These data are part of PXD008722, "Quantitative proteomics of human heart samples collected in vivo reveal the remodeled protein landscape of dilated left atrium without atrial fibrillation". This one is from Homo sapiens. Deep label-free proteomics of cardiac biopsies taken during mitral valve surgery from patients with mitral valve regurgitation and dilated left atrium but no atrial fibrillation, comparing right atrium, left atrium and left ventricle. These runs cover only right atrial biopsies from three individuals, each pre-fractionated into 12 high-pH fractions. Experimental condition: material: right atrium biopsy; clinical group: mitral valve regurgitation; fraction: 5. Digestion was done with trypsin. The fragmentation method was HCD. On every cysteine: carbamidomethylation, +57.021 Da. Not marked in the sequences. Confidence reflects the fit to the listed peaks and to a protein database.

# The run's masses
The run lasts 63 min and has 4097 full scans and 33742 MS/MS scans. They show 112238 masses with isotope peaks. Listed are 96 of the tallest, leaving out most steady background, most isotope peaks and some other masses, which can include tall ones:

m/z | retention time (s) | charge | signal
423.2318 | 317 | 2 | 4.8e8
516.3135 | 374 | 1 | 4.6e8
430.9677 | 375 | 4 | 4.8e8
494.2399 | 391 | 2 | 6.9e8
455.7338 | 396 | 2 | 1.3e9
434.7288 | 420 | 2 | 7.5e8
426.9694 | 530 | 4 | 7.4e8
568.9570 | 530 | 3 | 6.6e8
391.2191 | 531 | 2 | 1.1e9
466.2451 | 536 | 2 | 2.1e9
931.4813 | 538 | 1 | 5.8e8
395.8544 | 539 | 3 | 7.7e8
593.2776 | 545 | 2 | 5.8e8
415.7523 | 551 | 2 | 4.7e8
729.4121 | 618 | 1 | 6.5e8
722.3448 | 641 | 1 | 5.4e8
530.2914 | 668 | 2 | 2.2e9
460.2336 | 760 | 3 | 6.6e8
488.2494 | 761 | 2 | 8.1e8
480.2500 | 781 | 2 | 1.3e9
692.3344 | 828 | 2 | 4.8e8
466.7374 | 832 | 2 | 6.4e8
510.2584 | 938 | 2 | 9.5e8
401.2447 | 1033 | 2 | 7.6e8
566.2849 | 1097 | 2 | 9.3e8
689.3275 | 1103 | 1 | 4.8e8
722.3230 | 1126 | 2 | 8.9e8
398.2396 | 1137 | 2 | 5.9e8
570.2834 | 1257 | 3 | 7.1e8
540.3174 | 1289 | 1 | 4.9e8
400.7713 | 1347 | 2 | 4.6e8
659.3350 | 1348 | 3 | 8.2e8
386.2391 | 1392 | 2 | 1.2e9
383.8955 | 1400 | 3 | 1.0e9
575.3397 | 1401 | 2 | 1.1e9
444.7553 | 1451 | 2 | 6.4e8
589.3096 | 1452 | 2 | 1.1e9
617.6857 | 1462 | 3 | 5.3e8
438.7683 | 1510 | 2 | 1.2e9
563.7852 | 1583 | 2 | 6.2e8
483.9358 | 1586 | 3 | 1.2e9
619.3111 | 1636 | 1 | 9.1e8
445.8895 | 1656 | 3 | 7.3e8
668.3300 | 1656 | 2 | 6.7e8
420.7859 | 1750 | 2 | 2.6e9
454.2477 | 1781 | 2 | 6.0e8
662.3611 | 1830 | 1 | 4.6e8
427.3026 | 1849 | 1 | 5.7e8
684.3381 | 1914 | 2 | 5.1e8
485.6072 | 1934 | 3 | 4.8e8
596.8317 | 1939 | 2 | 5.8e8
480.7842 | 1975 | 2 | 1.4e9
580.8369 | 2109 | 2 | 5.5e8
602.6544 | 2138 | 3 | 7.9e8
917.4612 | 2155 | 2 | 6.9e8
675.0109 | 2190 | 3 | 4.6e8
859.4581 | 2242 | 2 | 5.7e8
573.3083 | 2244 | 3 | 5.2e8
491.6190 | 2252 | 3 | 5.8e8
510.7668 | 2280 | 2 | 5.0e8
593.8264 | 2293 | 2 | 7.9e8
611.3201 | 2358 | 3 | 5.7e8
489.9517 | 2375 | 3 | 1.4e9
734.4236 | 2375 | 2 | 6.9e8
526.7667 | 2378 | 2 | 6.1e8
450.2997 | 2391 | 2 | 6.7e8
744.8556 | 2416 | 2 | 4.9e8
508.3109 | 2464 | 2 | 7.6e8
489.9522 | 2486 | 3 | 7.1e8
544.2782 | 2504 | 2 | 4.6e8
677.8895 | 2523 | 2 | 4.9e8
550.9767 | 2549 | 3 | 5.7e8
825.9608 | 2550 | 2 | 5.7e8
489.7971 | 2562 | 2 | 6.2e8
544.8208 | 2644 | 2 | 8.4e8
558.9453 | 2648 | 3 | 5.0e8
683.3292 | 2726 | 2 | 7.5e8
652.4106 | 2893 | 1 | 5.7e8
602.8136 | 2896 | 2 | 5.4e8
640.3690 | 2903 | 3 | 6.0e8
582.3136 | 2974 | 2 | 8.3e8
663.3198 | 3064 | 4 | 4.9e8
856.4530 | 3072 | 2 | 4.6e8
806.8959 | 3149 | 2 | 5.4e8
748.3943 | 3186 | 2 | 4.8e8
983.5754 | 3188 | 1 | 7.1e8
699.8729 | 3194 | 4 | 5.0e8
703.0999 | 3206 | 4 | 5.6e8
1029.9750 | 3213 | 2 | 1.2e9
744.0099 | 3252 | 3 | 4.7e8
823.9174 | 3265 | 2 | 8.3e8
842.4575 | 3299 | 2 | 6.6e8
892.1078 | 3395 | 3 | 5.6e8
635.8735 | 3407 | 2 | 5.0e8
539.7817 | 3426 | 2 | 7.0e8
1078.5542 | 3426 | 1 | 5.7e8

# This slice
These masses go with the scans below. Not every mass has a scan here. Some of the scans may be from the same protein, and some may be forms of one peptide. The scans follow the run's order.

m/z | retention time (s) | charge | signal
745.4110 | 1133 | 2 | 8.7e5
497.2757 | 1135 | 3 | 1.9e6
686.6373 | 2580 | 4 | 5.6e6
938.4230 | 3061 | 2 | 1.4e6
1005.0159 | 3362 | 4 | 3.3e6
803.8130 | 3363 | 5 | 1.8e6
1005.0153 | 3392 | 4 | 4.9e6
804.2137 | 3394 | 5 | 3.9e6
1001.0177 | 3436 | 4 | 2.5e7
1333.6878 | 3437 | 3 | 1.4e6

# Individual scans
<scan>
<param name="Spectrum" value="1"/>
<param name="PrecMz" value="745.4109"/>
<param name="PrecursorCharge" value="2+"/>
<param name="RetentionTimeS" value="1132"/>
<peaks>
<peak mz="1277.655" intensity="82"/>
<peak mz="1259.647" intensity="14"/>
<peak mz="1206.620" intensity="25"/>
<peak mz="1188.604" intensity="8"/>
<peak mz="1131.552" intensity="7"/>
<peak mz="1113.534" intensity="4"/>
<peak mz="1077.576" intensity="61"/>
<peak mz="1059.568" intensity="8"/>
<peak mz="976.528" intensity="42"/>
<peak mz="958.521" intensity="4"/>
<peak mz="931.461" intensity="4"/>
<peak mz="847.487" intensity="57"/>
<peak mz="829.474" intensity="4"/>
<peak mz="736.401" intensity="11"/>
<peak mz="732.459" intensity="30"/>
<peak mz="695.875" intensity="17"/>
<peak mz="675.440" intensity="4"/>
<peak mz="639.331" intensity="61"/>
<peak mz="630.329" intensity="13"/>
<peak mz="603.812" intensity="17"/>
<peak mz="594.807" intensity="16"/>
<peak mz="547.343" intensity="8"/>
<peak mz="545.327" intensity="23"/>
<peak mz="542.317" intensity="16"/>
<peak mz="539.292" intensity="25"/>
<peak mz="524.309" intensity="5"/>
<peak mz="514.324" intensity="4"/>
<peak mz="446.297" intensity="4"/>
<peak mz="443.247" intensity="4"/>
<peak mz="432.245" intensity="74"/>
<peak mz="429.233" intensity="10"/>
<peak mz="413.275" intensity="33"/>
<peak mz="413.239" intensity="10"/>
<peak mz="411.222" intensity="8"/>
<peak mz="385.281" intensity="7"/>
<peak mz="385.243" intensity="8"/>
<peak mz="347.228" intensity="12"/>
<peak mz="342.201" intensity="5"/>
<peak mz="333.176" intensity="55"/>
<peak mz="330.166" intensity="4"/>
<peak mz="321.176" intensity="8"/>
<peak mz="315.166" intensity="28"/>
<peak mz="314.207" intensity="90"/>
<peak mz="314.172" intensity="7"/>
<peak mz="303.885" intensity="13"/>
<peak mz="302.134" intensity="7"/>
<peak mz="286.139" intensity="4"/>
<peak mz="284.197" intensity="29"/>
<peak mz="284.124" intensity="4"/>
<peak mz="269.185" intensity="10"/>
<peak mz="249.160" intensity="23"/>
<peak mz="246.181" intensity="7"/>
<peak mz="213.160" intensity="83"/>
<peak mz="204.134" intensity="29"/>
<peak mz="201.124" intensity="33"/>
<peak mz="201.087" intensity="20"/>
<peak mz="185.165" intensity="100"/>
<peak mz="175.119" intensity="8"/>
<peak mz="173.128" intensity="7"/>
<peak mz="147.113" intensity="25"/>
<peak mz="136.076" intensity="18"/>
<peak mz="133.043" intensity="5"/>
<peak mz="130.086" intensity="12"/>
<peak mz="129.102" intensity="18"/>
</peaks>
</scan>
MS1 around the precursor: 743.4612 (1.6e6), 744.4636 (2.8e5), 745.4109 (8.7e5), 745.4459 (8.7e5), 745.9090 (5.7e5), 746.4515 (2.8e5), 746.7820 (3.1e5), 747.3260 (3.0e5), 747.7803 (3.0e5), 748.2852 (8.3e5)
Peptide candidates: {"VIAETEN(+0.98)GKTVTVK": "almost certain, 99%"}
Source protein: Myosin-6 (MYH6, P13533)
Ion assignments:
m/z 185.165: a2
m/z 213.160: b2
m/z 1277.655: y12
m/z 639.331: y12 2+
m/z 1077.576: y10
m/z 847.487: y8
m/z 976.528: y9
m/z 201.124: int(TV)
m/z 732.459: y7
m/z 284.197: b3
m/z 1206.620: y11
m/z 147.113: y1
m/z 539.292: y10 2+
m/z 201.087: int(AE)
m/z 129.102: y1-H2O
m/z 695.875: y13 2+
m/z 603.812: y11 2+
m/z 594.807: y11-H2O 2+
m/z 1259.647: y12-H2O
m/z 630.329: y12-H2O 2+
m/z 130.086: y1-NH3
m/z 347.228: y3
m/z 736.401: parent-H2O 2+
m/z 413.239: b4
m/z 1059.568: y10-H2O
m/z 385.243: a4
m/z 547.343: y5
m/z 1188.604: y11-H2O
m/z 246.181: y2
m/z 173.128: int(TV-CO)
m/z 302.134: int(AET)
m/z 314.172: int(IAE)
m/z 675.440: y6
m/z 829.474: y8-H2O
m/z 284.124: int(AET-H2O)
m/z 958.521: y9-H2O
m/z 446.297: y4

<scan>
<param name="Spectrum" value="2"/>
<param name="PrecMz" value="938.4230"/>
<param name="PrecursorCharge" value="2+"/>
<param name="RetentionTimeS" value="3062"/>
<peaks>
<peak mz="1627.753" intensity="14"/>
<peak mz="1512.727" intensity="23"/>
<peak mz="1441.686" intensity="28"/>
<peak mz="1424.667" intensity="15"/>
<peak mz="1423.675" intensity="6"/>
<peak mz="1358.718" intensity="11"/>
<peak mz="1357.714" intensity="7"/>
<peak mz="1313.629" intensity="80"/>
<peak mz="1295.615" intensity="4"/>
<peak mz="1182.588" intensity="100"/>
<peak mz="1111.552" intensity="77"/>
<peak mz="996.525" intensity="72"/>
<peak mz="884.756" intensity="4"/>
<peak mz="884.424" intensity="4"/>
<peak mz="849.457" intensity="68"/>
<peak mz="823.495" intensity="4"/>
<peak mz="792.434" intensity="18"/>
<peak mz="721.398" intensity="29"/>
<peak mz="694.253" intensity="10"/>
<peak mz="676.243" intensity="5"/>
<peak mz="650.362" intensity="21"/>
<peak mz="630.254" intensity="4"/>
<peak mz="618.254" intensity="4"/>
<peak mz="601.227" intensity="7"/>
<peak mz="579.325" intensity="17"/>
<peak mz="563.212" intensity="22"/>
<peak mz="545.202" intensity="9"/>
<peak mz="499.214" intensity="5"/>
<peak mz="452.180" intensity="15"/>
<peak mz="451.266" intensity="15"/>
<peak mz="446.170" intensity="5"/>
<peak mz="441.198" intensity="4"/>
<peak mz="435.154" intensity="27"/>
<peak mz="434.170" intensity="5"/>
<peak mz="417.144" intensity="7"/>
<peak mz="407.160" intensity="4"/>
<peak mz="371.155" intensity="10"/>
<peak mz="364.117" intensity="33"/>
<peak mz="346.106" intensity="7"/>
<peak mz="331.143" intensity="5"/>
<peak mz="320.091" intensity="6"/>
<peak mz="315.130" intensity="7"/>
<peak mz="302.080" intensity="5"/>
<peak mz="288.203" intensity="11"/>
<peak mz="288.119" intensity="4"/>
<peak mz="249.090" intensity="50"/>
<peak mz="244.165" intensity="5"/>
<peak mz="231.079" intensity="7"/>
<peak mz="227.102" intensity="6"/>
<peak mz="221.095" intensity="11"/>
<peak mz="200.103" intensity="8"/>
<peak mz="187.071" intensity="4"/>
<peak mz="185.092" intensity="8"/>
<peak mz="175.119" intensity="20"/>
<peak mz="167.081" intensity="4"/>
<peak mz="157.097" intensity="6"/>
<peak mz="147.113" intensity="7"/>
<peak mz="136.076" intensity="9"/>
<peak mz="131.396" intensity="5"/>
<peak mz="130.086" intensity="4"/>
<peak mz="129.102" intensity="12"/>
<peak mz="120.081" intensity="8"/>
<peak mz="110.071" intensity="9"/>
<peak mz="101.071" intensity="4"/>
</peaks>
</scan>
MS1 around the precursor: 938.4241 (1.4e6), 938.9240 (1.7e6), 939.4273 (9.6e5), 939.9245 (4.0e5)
Peptide candidates: {"M(+15.99)TDAQMADFGAAAQYLR": "almost certain, 99%"}
Source protein: Myosin-6 (MYH6, P13533)
Ion assignments:
m/z 1182.588: y11
m/z 1313.629: y12
m/z 1111.552: y10
m/z 996.525: y9
m/z 849.457: y8
m/z 249.090: b2
m/z 364.117: b3
m/z 721.398: y6
m/z 1441.686: y13
m/z 435.154: b4
m/z 1512.727: y14
m/z 563.212: b5
m/z 650.362: y5
m/z 175.119: y1
m/z 792.434: y7
m/z 579.325: y4
m/z 1424.667: y13-NH3
m/z 451.266: y3
m/z 1627.753: y15
m/z 221.095: a2
m/z 288.203: y2
m/z 694.253: b6
m/z 371.155: b4-CH4SO
m/z 136.076: immonium Y
m/z 545.202: b5-H2O
m/z 120.081: immonium F
m/z 200.103: int(AQ)
m/z 185.092: b2-CH4SO
m/z 346.106: b3-H2O
m/z 417.144: b4-H2O
m/z 231.079: b2-H2O
m/z 315.130: int(DAQ)
m/z 1423.675: y13-H2O
m/z 676.243: b6-H2O
m/z 331.143: int(AQM)
m/z 499.214: b5-CH4SO
m/z 446.170: int(DAQM)
m/z 101.071: immonium Q
m/z 187.071: int(DA)
m/z 630.254: b6-CH4SO
m/z 407.160: a4
m/z 288.119: int(TDA)
m/z 1295.615: y12-H2O

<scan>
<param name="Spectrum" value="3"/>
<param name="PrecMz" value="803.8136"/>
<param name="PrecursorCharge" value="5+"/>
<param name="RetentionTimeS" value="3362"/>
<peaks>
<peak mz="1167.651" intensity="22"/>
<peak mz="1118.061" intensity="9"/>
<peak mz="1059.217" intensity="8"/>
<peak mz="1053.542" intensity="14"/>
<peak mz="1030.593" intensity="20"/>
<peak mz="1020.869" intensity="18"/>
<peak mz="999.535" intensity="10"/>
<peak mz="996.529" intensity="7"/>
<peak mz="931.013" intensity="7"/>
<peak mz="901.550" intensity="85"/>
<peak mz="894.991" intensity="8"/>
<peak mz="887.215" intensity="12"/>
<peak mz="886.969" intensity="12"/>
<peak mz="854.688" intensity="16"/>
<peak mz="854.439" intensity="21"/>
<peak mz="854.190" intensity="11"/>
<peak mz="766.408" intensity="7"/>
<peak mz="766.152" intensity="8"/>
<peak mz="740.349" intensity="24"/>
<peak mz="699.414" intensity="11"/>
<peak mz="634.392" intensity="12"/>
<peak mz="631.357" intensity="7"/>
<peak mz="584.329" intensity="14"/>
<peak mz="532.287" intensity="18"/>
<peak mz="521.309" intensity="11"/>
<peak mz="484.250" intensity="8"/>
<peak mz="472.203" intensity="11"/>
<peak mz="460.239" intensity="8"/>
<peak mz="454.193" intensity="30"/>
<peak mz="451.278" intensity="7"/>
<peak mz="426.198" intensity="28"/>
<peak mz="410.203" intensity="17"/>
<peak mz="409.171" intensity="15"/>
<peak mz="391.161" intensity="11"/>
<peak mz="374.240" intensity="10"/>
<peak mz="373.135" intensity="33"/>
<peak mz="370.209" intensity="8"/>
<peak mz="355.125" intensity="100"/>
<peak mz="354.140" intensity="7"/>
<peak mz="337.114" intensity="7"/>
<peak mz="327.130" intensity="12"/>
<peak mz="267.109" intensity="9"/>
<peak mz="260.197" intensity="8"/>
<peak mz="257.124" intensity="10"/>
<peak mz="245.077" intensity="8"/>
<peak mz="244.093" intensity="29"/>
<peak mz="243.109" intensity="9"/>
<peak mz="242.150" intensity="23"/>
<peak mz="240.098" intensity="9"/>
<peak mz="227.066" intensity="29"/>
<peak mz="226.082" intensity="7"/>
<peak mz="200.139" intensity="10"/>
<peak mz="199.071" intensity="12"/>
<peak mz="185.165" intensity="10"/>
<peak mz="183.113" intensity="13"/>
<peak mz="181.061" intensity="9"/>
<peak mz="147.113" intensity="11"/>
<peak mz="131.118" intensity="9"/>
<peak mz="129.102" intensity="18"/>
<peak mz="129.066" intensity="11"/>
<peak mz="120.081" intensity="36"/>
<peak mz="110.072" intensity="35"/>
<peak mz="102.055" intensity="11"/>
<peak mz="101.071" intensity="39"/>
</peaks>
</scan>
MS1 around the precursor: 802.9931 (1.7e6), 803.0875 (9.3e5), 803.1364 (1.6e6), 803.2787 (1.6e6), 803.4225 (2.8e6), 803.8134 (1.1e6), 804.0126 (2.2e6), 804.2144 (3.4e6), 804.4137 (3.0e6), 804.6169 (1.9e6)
Peptide candidates: {"EDQVLQQNPPKFDKIEDMAM(+15.99)LTFLHEPAVLFNLK": "more likely than not, 75%", "EDQVLQQNPPKFDKIEDM(+15.99)AMLTFLHEPAVLFNLK": "less likely, 15%"}
Source protein: Myosin-6 (MYH6, P13533)
Ion assignments for the first candidate:
m/z 355.125: b3-H2O
m/z 901.550: y8
m/z 101.071: immonium Q
m/z 120.081: immonium F
m/z 110.072: immonium H
m/z 373.135: b3
m/z 454.193: b4-H2O
m/z 244.093: int(DQ)
m/z 227.066: b2-H2O
m/z 242.150: int(LQ)
m/z 1167.651: y10
m/z 1030.593: y9
m/z 129.102: y1-H2O
m/z 1020.869: y26 3+
m/z 1053.542: y18 2+
m/z 584.329: y10 2+
m/z 634.392: y5
m/z 147.113: y1
m/z 521.309: y4
m/z 472.203: b4
m/z 102.055: a1
m/z 374.240: y3
m/z 257.124: int(QQ)
m/z 267.109: int(HE)
m/z 1118.061: y19 2+
m/z 243.109: int(QN)
m/z 260.197: y2
m/z 484.250: int(LQQN)
m/z 245.077: b2
m/z 370.209: int(LQQ)
m/z 894.991: y15 2+
m/z 451.278: y8 2+

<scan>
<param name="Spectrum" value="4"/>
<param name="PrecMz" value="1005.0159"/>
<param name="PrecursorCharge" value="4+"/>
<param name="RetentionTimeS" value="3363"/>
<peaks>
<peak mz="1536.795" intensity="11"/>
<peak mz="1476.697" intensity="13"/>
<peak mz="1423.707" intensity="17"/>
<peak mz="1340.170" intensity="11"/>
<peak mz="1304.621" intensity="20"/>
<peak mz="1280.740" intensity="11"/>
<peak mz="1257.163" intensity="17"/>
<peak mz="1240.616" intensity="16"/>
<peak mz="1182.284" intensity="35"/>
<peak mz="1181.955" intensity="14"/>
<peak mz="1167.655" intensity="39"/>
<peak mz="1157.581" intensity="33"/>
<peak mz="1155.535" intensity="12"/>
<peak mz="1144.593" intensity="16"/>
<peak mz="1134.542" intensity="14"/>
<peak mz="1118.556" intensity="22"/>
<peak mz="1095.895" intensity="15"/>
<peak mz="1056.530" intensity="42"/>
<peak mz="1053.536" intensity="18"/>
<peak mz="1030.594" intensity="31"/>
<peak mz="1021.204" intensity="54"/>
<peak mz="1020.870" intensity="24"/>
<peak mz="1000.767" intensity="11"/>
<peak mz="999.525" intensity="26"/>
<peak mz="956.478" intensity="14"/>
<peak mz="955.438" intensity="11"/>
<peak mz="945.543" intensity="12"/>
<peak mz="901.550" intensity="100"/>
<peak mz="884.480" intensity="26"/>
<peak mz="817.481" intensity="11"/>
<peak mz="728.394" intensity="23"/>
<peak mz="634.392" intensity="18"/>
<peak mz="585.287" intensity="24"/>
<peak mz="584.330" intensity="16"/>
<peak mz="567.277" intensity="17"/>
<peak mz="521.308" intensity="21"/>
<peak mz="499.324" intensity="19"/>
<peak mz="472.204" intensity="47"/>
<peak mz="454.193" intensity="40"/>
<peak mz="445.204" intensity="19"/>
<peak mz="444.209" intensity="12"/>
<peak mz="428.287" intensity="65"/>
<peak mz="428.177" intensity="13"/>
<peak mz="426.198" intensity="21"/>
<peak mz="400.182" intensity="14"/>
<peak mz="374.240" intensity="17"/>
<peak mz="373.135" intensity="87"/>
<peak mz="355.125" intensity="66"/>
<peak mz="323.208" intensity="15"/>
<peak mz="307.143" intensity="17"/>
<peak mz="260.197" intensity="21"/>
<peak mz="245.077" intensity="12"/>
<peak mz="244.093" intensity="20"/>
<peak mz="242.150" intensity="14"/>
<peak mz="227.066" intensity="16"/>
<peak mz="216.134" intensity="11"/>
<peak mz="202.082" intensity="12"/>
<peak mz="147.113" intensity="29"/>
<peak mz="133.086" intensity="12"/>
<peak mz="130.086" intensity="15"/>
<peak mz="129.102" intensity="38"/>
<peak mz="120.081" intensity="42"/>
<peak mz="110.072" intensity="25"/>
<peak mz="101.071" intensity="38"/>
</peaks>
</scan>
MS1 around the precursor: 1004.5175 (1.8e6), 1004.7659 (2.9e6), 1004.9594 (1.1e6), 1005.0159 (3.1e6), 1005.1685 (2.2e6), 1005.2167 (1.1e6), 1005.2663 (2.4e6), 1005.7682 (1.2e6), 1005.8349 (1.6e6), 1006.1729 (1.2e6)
Peptide candidates: {"EDQVLQQNPPKFDKIEDMAM(+15.99)LTFLHEPAVLFNLK isolated at M+2": "about even, 50%", "EDQVLQQNPPKFDKIEDM(+15.99)AMLTFLHEPAVLFNLK isolated at M+2": "about even, 40%"}
Source protein: Myosin-6 (MYH6, P13533)
Ion assignments for the first candidate:
m/z 901.550: y8
m/z 373.135: b3
m/z 355.125: b3-H2O
m/z 1021.204: y26 3+ isotope
m/z 472.204: b4
m/z 120.081: immonium F
m/z 454.193: b4-H2O
m/z 1167.655: y10
m/z 129.102: y1-H2O
m/z 101.071: immonium Q
m/z 1182.284: y30 3+ isotope
m/z 1030.594: y9
m/z 147.113: y1
m/z 110.072: immonium H
m/z 1020.870: y26 3+
m/z 585.287: b5
m/z 260.197: y2
m/z 521.308: y4
m/z 244.093: int(DQ)
m/z 1053.536: y18 2+
m/z 634.392: y5
m/z 567.277: b5-H2O
m/z 374.240: y3
m/z 227.066: b2-H2O
m/z 584.330: y10 2+
m/z 323.208: int(PPK)
m/z 130.086: y1-NH3
m/z 242.150: int(LQ)
m/z 1181.955: y30 3+
m/z 245.077: b2
m/z 444.209: a4
m/z 1280.740: y11

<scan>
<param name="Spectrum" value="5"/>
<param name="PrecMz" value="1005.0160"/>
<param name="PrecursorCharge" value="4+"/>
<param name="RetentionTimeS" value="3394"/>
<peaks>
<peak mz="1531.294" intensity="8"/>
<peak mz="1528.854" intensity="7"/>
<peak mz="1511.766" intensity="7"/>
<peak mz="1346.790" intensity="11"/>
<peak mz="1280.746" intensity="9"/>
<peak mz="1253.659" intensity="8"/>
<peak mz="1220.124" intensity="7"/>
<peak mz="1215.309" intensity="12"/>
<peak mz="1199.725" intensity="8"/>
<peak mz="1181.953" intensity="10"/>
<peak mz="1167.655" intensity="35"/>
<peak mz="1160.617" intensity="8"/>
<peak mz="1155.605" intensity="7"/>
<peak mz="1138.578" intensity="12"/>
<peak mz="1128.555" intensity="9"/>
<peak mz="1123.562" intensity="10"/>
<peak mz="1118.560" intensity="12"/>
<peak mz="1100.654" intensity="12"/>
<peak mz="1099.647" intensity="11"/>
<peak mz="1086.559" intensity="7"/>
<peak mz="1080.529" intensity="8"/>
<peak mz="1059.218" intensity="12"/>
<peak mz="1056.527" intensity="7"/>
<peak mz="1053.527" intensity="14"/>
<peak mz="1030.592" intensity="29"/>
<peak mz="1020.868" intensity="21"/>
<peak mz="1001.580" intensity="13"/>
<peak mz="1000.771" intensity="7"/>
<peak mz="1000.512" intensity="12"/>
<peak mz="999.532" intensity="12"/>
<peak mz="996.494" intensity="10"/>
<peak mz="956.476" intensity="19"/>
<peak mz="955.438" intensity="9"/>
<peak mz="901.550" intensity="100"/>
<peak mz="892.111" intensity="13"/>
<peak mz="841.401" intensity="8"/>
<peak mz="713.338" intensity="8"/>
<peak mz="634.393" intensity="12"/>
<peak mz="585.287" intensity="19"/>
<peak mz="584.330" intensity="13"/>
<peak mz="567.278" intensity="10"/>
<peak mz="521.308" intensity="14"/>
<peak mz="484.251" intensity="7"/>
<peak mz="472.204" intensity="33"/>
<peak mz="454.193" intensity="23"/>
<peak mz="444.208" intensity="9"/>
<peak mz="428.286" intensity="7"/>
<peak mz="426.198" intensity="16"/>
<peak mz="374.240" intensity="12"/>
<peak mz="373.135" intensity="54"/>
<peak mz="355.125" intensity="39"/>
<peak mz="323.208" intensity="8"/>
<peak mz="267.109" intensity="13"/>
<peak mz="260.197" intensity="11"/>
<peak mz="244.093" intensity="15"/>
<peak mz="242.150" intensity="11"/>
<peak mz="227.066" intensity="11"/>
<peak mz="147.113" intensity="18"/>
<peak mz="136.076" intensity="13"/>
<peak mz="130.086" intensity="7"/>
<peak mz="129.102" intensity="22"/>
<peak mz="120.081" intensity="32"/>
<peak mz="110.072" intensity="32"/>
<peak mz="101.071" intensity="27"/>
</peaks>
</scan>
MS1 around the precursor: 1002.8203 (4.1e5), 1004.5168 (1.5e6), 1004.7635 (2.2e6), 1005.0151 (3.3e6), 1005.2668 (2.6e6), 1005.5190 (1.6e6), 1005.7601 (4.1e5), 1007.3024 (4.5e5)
Peptide candidates: {"EDQVLQQNPPKFDKIEDM(+15.99)AMLTFLHEPAVLFNLK isolated at M+2": "about even, 50%", "EDQVLQQNPPKFDKIEDMAM(+15.99)LTFLHEPAVLFNLK isolated at M+2": "about even, 45%"}
Source protein: Myosin-6 (MYH6, P13533)
Ion assignments for the first candidate:
m/z 901.550: y8
m/z 373.135: b3
m/z 355.125: b3-H2O
m/z 1167.655: y10
m/z 472.204: b4
m/z 110.072: immonium H
m/z 120.081: immonium F
m/z 1030.592: y9
m/z 101.071: immonium Q
m/z 454.193: b4-H2O
m/z 129.102: y1-H2O
m/z 1020.868: y26 3+
m/z 585.287: b5
m/z 147.113: y1
m/z 244.093: int(DQ)
m/z 521.308: y4
m/z 267.109: int(HE)
m/z 584.330: y10 2+
m/z 374.240: y3
m/z 634.393: y5
m/z 260.197: y2
m/z 242.150: int(LQ)
m/z 227.066: b2-H2O
m/z 567.278: b5-H2O
m/z 1181.953: y30 3+
m/z 444.208: a4
m/z 1280.746: y11
m/z 841.401: b7
m/z 323.208: int(PPK)
m/z 1528.854: y13
m/z 130.086: y1-NH3
m/z 484.251: int(LQQN)

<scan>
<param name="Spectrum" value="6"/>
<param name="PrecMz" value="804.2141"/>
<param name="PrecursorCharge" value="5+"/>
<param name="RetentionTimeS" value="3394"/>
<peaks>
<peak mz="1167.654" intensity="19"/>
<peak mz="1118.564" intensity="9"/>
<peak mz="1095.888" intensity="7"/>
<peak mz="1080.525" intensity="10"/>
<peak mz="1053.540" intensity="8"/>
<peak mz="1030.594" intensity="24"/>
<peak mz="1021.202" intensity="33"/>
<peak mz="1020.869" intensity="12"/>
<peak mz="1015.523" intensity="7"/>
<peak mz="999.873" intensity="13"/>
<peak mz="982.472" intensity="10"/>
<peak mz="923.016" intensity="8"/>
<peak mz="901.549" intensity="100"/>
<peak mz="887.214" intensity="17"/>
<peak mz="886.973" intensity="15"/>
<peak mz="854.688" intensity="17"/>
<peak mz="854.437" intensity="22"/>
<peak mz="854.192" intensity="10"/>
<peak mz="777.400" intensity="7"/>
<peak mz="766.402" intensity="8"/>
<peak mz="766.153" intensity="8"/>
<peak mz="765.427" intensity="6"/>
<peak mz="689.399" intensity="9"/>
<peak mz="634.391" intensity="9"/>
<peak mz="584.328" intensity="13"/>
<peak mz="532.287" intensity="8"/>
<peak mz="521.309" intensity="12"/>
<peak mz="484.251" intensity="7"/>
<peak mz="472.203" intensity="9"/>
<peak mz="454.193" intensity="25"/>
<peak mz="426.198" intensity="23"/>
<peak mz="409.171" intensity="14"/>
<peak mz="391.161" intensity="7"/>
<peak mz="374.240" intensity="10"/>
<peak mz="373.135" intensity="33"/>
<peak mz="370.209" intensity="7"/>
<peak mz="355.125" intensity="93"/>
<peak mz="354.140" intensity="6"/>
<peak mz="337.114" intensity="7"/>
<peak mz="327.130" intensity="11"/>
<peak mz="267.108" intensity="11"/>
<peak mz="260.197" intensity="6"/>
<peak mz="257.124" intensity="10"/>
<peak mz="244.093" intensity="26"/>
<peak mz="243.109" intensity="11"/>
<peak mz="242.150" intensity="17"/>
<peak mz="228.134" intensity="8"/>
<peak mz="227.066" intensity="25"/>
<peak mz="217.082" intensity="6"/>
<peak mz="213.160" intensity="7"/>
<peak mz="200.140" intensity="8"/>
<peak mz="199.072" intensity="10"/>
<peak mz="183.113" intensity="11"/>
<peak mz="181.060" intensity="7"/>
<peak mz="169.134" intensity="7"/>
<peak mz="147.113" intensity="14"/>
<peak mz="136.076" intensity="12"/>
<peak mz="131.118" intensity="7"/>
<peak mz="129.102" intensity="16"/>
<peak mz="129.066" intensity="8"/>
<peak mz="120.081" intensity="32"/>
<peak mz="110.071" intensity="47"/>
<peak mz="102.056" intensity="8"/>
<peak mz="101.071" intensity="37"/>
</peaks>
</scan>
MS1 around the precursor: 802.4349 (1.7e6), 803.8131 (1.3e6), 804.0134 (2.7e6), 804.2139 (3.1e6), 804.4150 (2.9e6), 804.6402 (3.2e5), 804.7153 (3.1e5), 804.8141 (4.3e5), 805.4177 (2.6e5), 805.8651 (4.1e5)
Peptide candidates: {"EDQVLQQNPPKFDKIEDMAM(+15.99)LTFLHEPAVLFNLK isolated at M+2": "about even, 45%", "EDQVLQQNPPKFDKIEDM(+15.99)AMLTFLHEPAVLFNLK isolated at M+2": "about even, 40%"}
Source protein: Myosin-6 (MYH6, P13533)
Ion assignments for the first candidate:
m/z 901.549: y8
m/z 355.125: b3-H2O
m/z 110.071: immonium H
m/z 101.071: immonium Q
m/z 1021.202: y26 3+ isotope
m/z 373.135: b3
m/z 120.081: immonium F
m/z 244.093: int(DQ)
m/z 454.193: b4-H2O
m/z 227.066: b2-H2O
m/z 1030.594: y9
m/z 1167.654: y10
m/z 242.150: int(LQ)
m/z 129.102: y1-H2O
m/z 147.113: y1
m/z 584.328: y10 2+
m/z 1020.869: y26 3+
m/z 521.309: y4
m/z 267.108: int(HE)
m/z 243.109: int(QN)
m/z 374.240: y3
m/z 257.124: int(QQ)
m/z 472.203: b4
m/z 634.391: y5
m/z 102.056: a1
m/z 1053.540: y18 2+
m/z 228.134: int(QV)
m/z 200.140: int(QV-CO)
m/z 370.209: int(LQQ)
m/z 213.160: int(VL)
m/z 484.251: int(LQQN)
m/z 260.197: y2
m/z 217.082: a2

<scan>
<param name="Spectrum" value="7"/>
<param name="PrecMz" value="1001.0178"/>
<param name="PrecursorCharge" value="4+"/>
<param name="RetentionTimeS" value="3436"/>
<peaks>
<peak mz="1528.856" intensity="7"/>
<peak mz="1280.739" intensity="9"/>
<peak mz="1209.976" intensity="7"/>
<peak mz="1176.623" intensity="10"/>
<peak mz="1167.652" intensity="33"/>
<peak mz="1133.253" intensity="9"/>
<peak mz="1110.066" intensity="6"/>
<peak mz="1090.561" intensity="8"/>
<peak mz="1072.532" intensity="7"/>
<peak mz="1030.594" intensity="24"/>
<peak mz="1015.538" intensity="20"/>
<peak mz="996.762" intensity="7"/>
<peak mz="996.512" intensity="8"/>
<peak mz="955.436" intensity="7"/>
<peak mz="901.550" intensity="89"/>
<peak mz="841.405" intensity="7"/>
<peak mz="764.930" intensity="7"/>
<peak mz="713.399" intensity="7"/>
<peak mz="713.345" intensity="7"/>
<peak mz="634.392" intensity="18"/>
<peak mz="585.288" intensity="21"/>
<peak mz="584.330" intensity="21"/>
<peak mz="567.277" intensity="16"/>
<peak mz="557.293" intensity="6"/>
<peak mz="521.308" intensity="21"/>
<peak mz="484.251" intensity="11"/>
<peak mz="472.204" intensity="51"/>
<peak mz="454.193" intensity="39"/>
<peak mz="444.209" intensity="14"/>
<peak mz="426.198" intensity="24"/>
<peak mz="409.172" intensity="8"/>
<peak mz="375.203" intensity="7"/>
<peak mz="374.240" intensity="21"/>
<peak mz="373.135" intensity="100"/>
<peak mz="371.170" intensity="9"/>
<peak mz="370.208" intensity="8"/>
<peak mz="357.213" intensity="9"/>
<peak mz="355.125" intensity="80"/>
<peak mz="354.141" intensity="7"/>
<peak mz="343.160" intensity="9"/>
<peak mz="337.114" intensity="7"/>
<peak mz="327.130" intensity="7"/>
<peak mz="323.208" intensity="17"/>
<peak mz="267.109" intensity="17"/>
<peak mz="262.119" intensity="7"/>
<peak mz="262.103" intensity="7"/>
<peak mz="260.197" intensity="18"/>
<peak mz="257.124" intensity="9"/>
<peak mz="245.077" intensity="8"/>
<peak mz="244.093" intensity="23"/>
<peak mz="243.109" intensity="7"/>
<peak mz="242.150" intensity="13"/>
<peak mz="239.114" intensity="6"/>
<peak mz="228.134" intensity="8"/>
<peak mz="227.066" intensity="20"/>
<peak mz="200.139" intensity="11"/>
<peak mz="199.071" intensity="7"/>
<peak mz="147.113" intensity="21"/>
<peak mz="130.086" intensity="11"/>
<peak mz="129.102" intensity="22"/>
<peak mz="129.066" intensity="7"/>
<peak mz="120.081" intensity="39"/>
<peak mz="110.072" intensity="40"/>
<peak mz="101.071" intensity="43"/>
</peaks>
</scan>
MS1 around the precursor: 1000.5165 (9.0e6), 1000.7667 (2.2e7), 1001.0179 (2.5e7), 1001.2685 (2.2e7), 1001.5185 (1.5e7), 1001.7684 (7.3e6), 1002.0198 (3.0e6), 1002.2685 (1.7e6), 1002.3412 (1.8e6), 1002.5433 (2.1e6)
Peptide candidates: {"EDQVLQQNPPKFDKIEDMAMLTFLHEPAVLFNLK isolated at M+2": "almost certain, 99%"}
Source protein: Myosin-6 (MYH6, P13533)
Ion assignments:
m/z 373.135: b3
m/z 901.550: y8
m/z 355.125: b3-H2O
m/z 472.204: b4
m/z 101.071: immonium Q
m/z 110.072: immonium H
m/z 120.081: immonium F
m/z 454.193: b4-H2O
m/z 1167.652: y10
m/z 1030.594: y9
m/z 244.093: int(DQ)
m/z 129.102: y1-H2O
m/z 374.240: y3
m/z 147.113: y1
m/z 584.330: y10 2+
m/z 521.308: y4
m/z 585.288: b5
m/z 227.066: b2-H2O
m/z 1015.538: y26 3+
m/z 634.392: y5
m/z 260.197: y2
m/z 267.109: int(HE)
m/z 323.208: int(PPK)
m/z 567.277: b5-H2O
m/z 444.209: a4
m/z 242.150: int(LQ)
m/z 200.139: int(QV-CO)
m/z 130.086: y1-NH3
m/z 484.251: int(LQQN)
m/z 1176.623: y30 3+
m/z 371.170: int(QQN)
m/z 343.160: int(DQV)
m/z 357.213: y3-NH3
m/z 1280.739: y11
m/z 257.124: int(QQ)
m/z 228.134: int(QV)
m/z 245.077: b2
m/z 370.208: int(LQQ)
m/z 713.345: b6
m/z 713.399: int(PPKFDK)
m/z 243.109: int(QN)
m/z 262.119: int(FN)
m/z 375.203: int(LFN)
m/z 764.930: y13 2+
m/z 841.405: b7
m/z 1528.856: y13
m/z 239.114: int(HE-CO)
m/z 557.293: a5
m/z 1110.066: y19 2+

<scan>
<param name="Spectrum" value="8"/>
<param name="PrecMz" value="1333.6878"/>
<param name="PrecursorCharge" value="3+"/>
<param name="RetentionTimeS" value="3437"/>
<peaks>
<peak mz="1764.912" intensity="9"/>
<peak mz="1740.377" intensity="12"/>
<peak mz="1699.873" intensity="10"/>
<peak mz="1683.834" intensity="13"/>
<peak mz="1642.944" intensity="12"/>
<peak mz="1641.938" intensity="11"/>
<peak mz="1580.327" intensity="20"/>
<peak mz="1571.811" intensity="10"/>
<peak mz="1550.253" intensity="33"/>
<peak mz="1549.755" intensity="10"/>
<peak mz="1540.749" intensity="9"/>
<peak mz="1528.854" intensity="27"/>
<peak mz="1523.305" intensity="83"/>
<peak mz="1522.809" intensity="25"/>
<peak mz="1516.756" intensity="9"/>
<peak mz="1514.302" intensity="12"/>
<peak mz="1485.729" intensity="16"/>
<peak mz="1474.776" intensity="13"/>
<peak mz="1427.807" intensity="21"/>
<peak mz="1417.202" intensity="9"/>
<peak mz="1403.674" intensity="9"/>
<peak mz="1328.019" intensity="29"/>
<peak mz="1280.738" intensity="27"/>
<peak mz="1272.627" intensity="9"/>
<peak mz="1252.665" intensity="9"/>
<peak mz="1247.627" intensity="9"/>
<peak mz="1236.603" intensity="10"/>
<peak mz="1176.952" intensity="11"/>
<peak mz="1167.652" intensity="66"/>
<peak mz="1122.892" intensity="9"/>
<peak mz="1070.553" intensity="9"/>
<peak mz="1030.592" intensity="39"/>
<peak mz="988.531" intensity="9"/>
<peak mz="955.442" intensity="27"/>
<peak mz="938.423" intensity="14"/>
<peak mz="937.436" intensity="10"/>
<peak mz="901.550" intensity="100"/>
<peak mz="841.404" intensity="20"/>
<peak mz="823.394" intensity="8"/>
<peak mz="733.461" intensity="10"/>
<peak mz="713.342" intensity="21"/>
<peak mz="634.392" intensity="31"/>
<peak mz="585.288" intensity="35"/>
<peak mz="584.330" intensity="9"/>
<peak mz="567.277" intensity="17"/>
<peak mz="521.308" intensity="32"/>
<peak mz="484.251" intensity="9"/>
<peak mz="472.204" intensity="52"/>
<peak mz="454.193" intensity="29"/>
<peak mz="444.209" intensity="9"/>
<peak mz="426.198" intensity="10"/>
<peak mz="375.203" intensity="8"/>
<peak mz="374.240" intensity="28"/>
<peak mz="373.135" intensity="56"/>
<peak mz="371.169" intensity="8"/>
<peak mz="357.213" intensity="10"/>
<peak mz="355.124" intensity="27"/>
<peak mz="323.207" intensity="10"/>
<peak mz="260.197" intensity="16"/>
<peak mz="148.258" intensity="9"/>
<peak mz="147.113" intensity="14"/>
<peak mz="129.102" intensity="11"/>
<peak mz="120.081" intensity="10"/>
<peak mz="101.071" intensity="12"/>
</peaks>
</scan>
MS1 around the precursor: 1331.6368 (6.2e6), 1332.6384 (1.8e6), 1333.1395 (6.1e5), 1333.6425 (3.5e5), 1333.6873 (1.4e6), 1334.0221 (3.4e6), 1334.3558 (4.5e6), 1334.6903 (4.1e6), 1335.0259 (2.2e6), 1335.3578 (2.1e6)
Peptide candidates: {"EDQVLQQNPPKFDKIEDMAMLTFLHEPAVLFNLK": "almost certain, 99%"}
Source protein: Myosin-6 (MYH6, P13533)
Ion assignments:
m/z 901.550: y8
m/z 1523.305: y26 2+ isotope
m/z 1167.652: y10
m/z 373.135: b3
m/z 472.204: b4
m/z 1030.592: y9
m/z 585.288: b5
m/z 1550.253: b26 2+ isotope
m/z 521.308: y4
m/z 634.392: y5
m/z 1328.019: parent-NH3 3+
m/z 454.193: b4-H2O
m/z 374.240: y3
m/z 1280.738: y11
m/z 355.124: b3-H2O
m/z 955.442: b8
m/z 1528.854: y13
m/z 1522.809: y26 2+
m/z 713.342: b6
m/z 1427.807: y12
m/z 841.404: b7
m/z 567.277: b5-H2O
m/z 260.197: y2
m/z 938.423: b8-NH3
m/z 147.113: y1
m/z 101.071: immonium Q
m/z 1642.944: y14 isotope
m/z 1514.302: y26-NH3 2+
m/z 129.102: y1-H2O
m/z 1641.938: y14
m/z 120.081: immonium F
m/z 937.436: b8-H2O
m/z 357.213: y3-NH3
m/z 323.207: int(PPK)
m/z 733.461: y6
m/z 1549.755: b26 2+
m/z 1540.749: b26-H2O 2+
m/z 444.209: a4
m/z 484.251: int(LQQN)
m/z 584.330: y10 2+
m/z 371.169: int(QQN)
m/z 375.203: int(LFN)
m/z 823.394: b7-H2O

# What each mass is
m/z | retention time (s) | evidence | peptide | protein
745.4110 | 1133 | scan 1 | VIAETEN(+0.98)GKTVTVK | MYH6
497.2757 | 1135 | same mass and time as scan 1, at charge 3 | VIAETEN(+0.98)GKTVTVK | MYH6
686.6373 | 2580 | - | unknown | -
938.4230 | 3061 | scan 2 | M(+15.99)TDAQMADFGAAAQYLR | MYH6
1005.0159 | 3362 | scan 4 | EDQVLQQNPPKFDKIEDMAM(+15.99)LTFLHEPAVLFNLK isolated at M+2 (site uncertain) | MYH6
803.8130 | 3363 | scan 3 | EDQVLQQNPPKFDKIEDMAM(+15.99)LTFLHEPAVLFNLK (site uncertain) | MYH6
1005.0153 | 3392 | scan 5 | EDQVLQQNPPKFDKIEDM(+15.99)AMLTFLHEPAVLFNLK isolated at M+2 (site uncertain) | MYH6
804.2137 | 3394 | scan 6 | EDQVLQQNPPKFDKIEDMAM(+15.99)LTFLHEPAVLFNLK isolated at M+2 (site uncertain) | MYH6
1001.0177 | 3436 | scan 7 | EDQVLQQNPPKFDKIEDMAMLTFLHEPAVLFNLK isolated at M+2 | MYH6
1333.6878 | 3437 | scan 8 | EDQVLQQNPPKFDKIEDMAMLTFLHEPAVLFNLK | MYH6

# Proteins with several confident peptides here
- Scans 1, 2, 3, 4, 5, 6, 7 and 8: 3 peptides of Myosin-6 (MYH6, P13533). These scans cover residues 1-17 and 59-106 of its 1939 residues.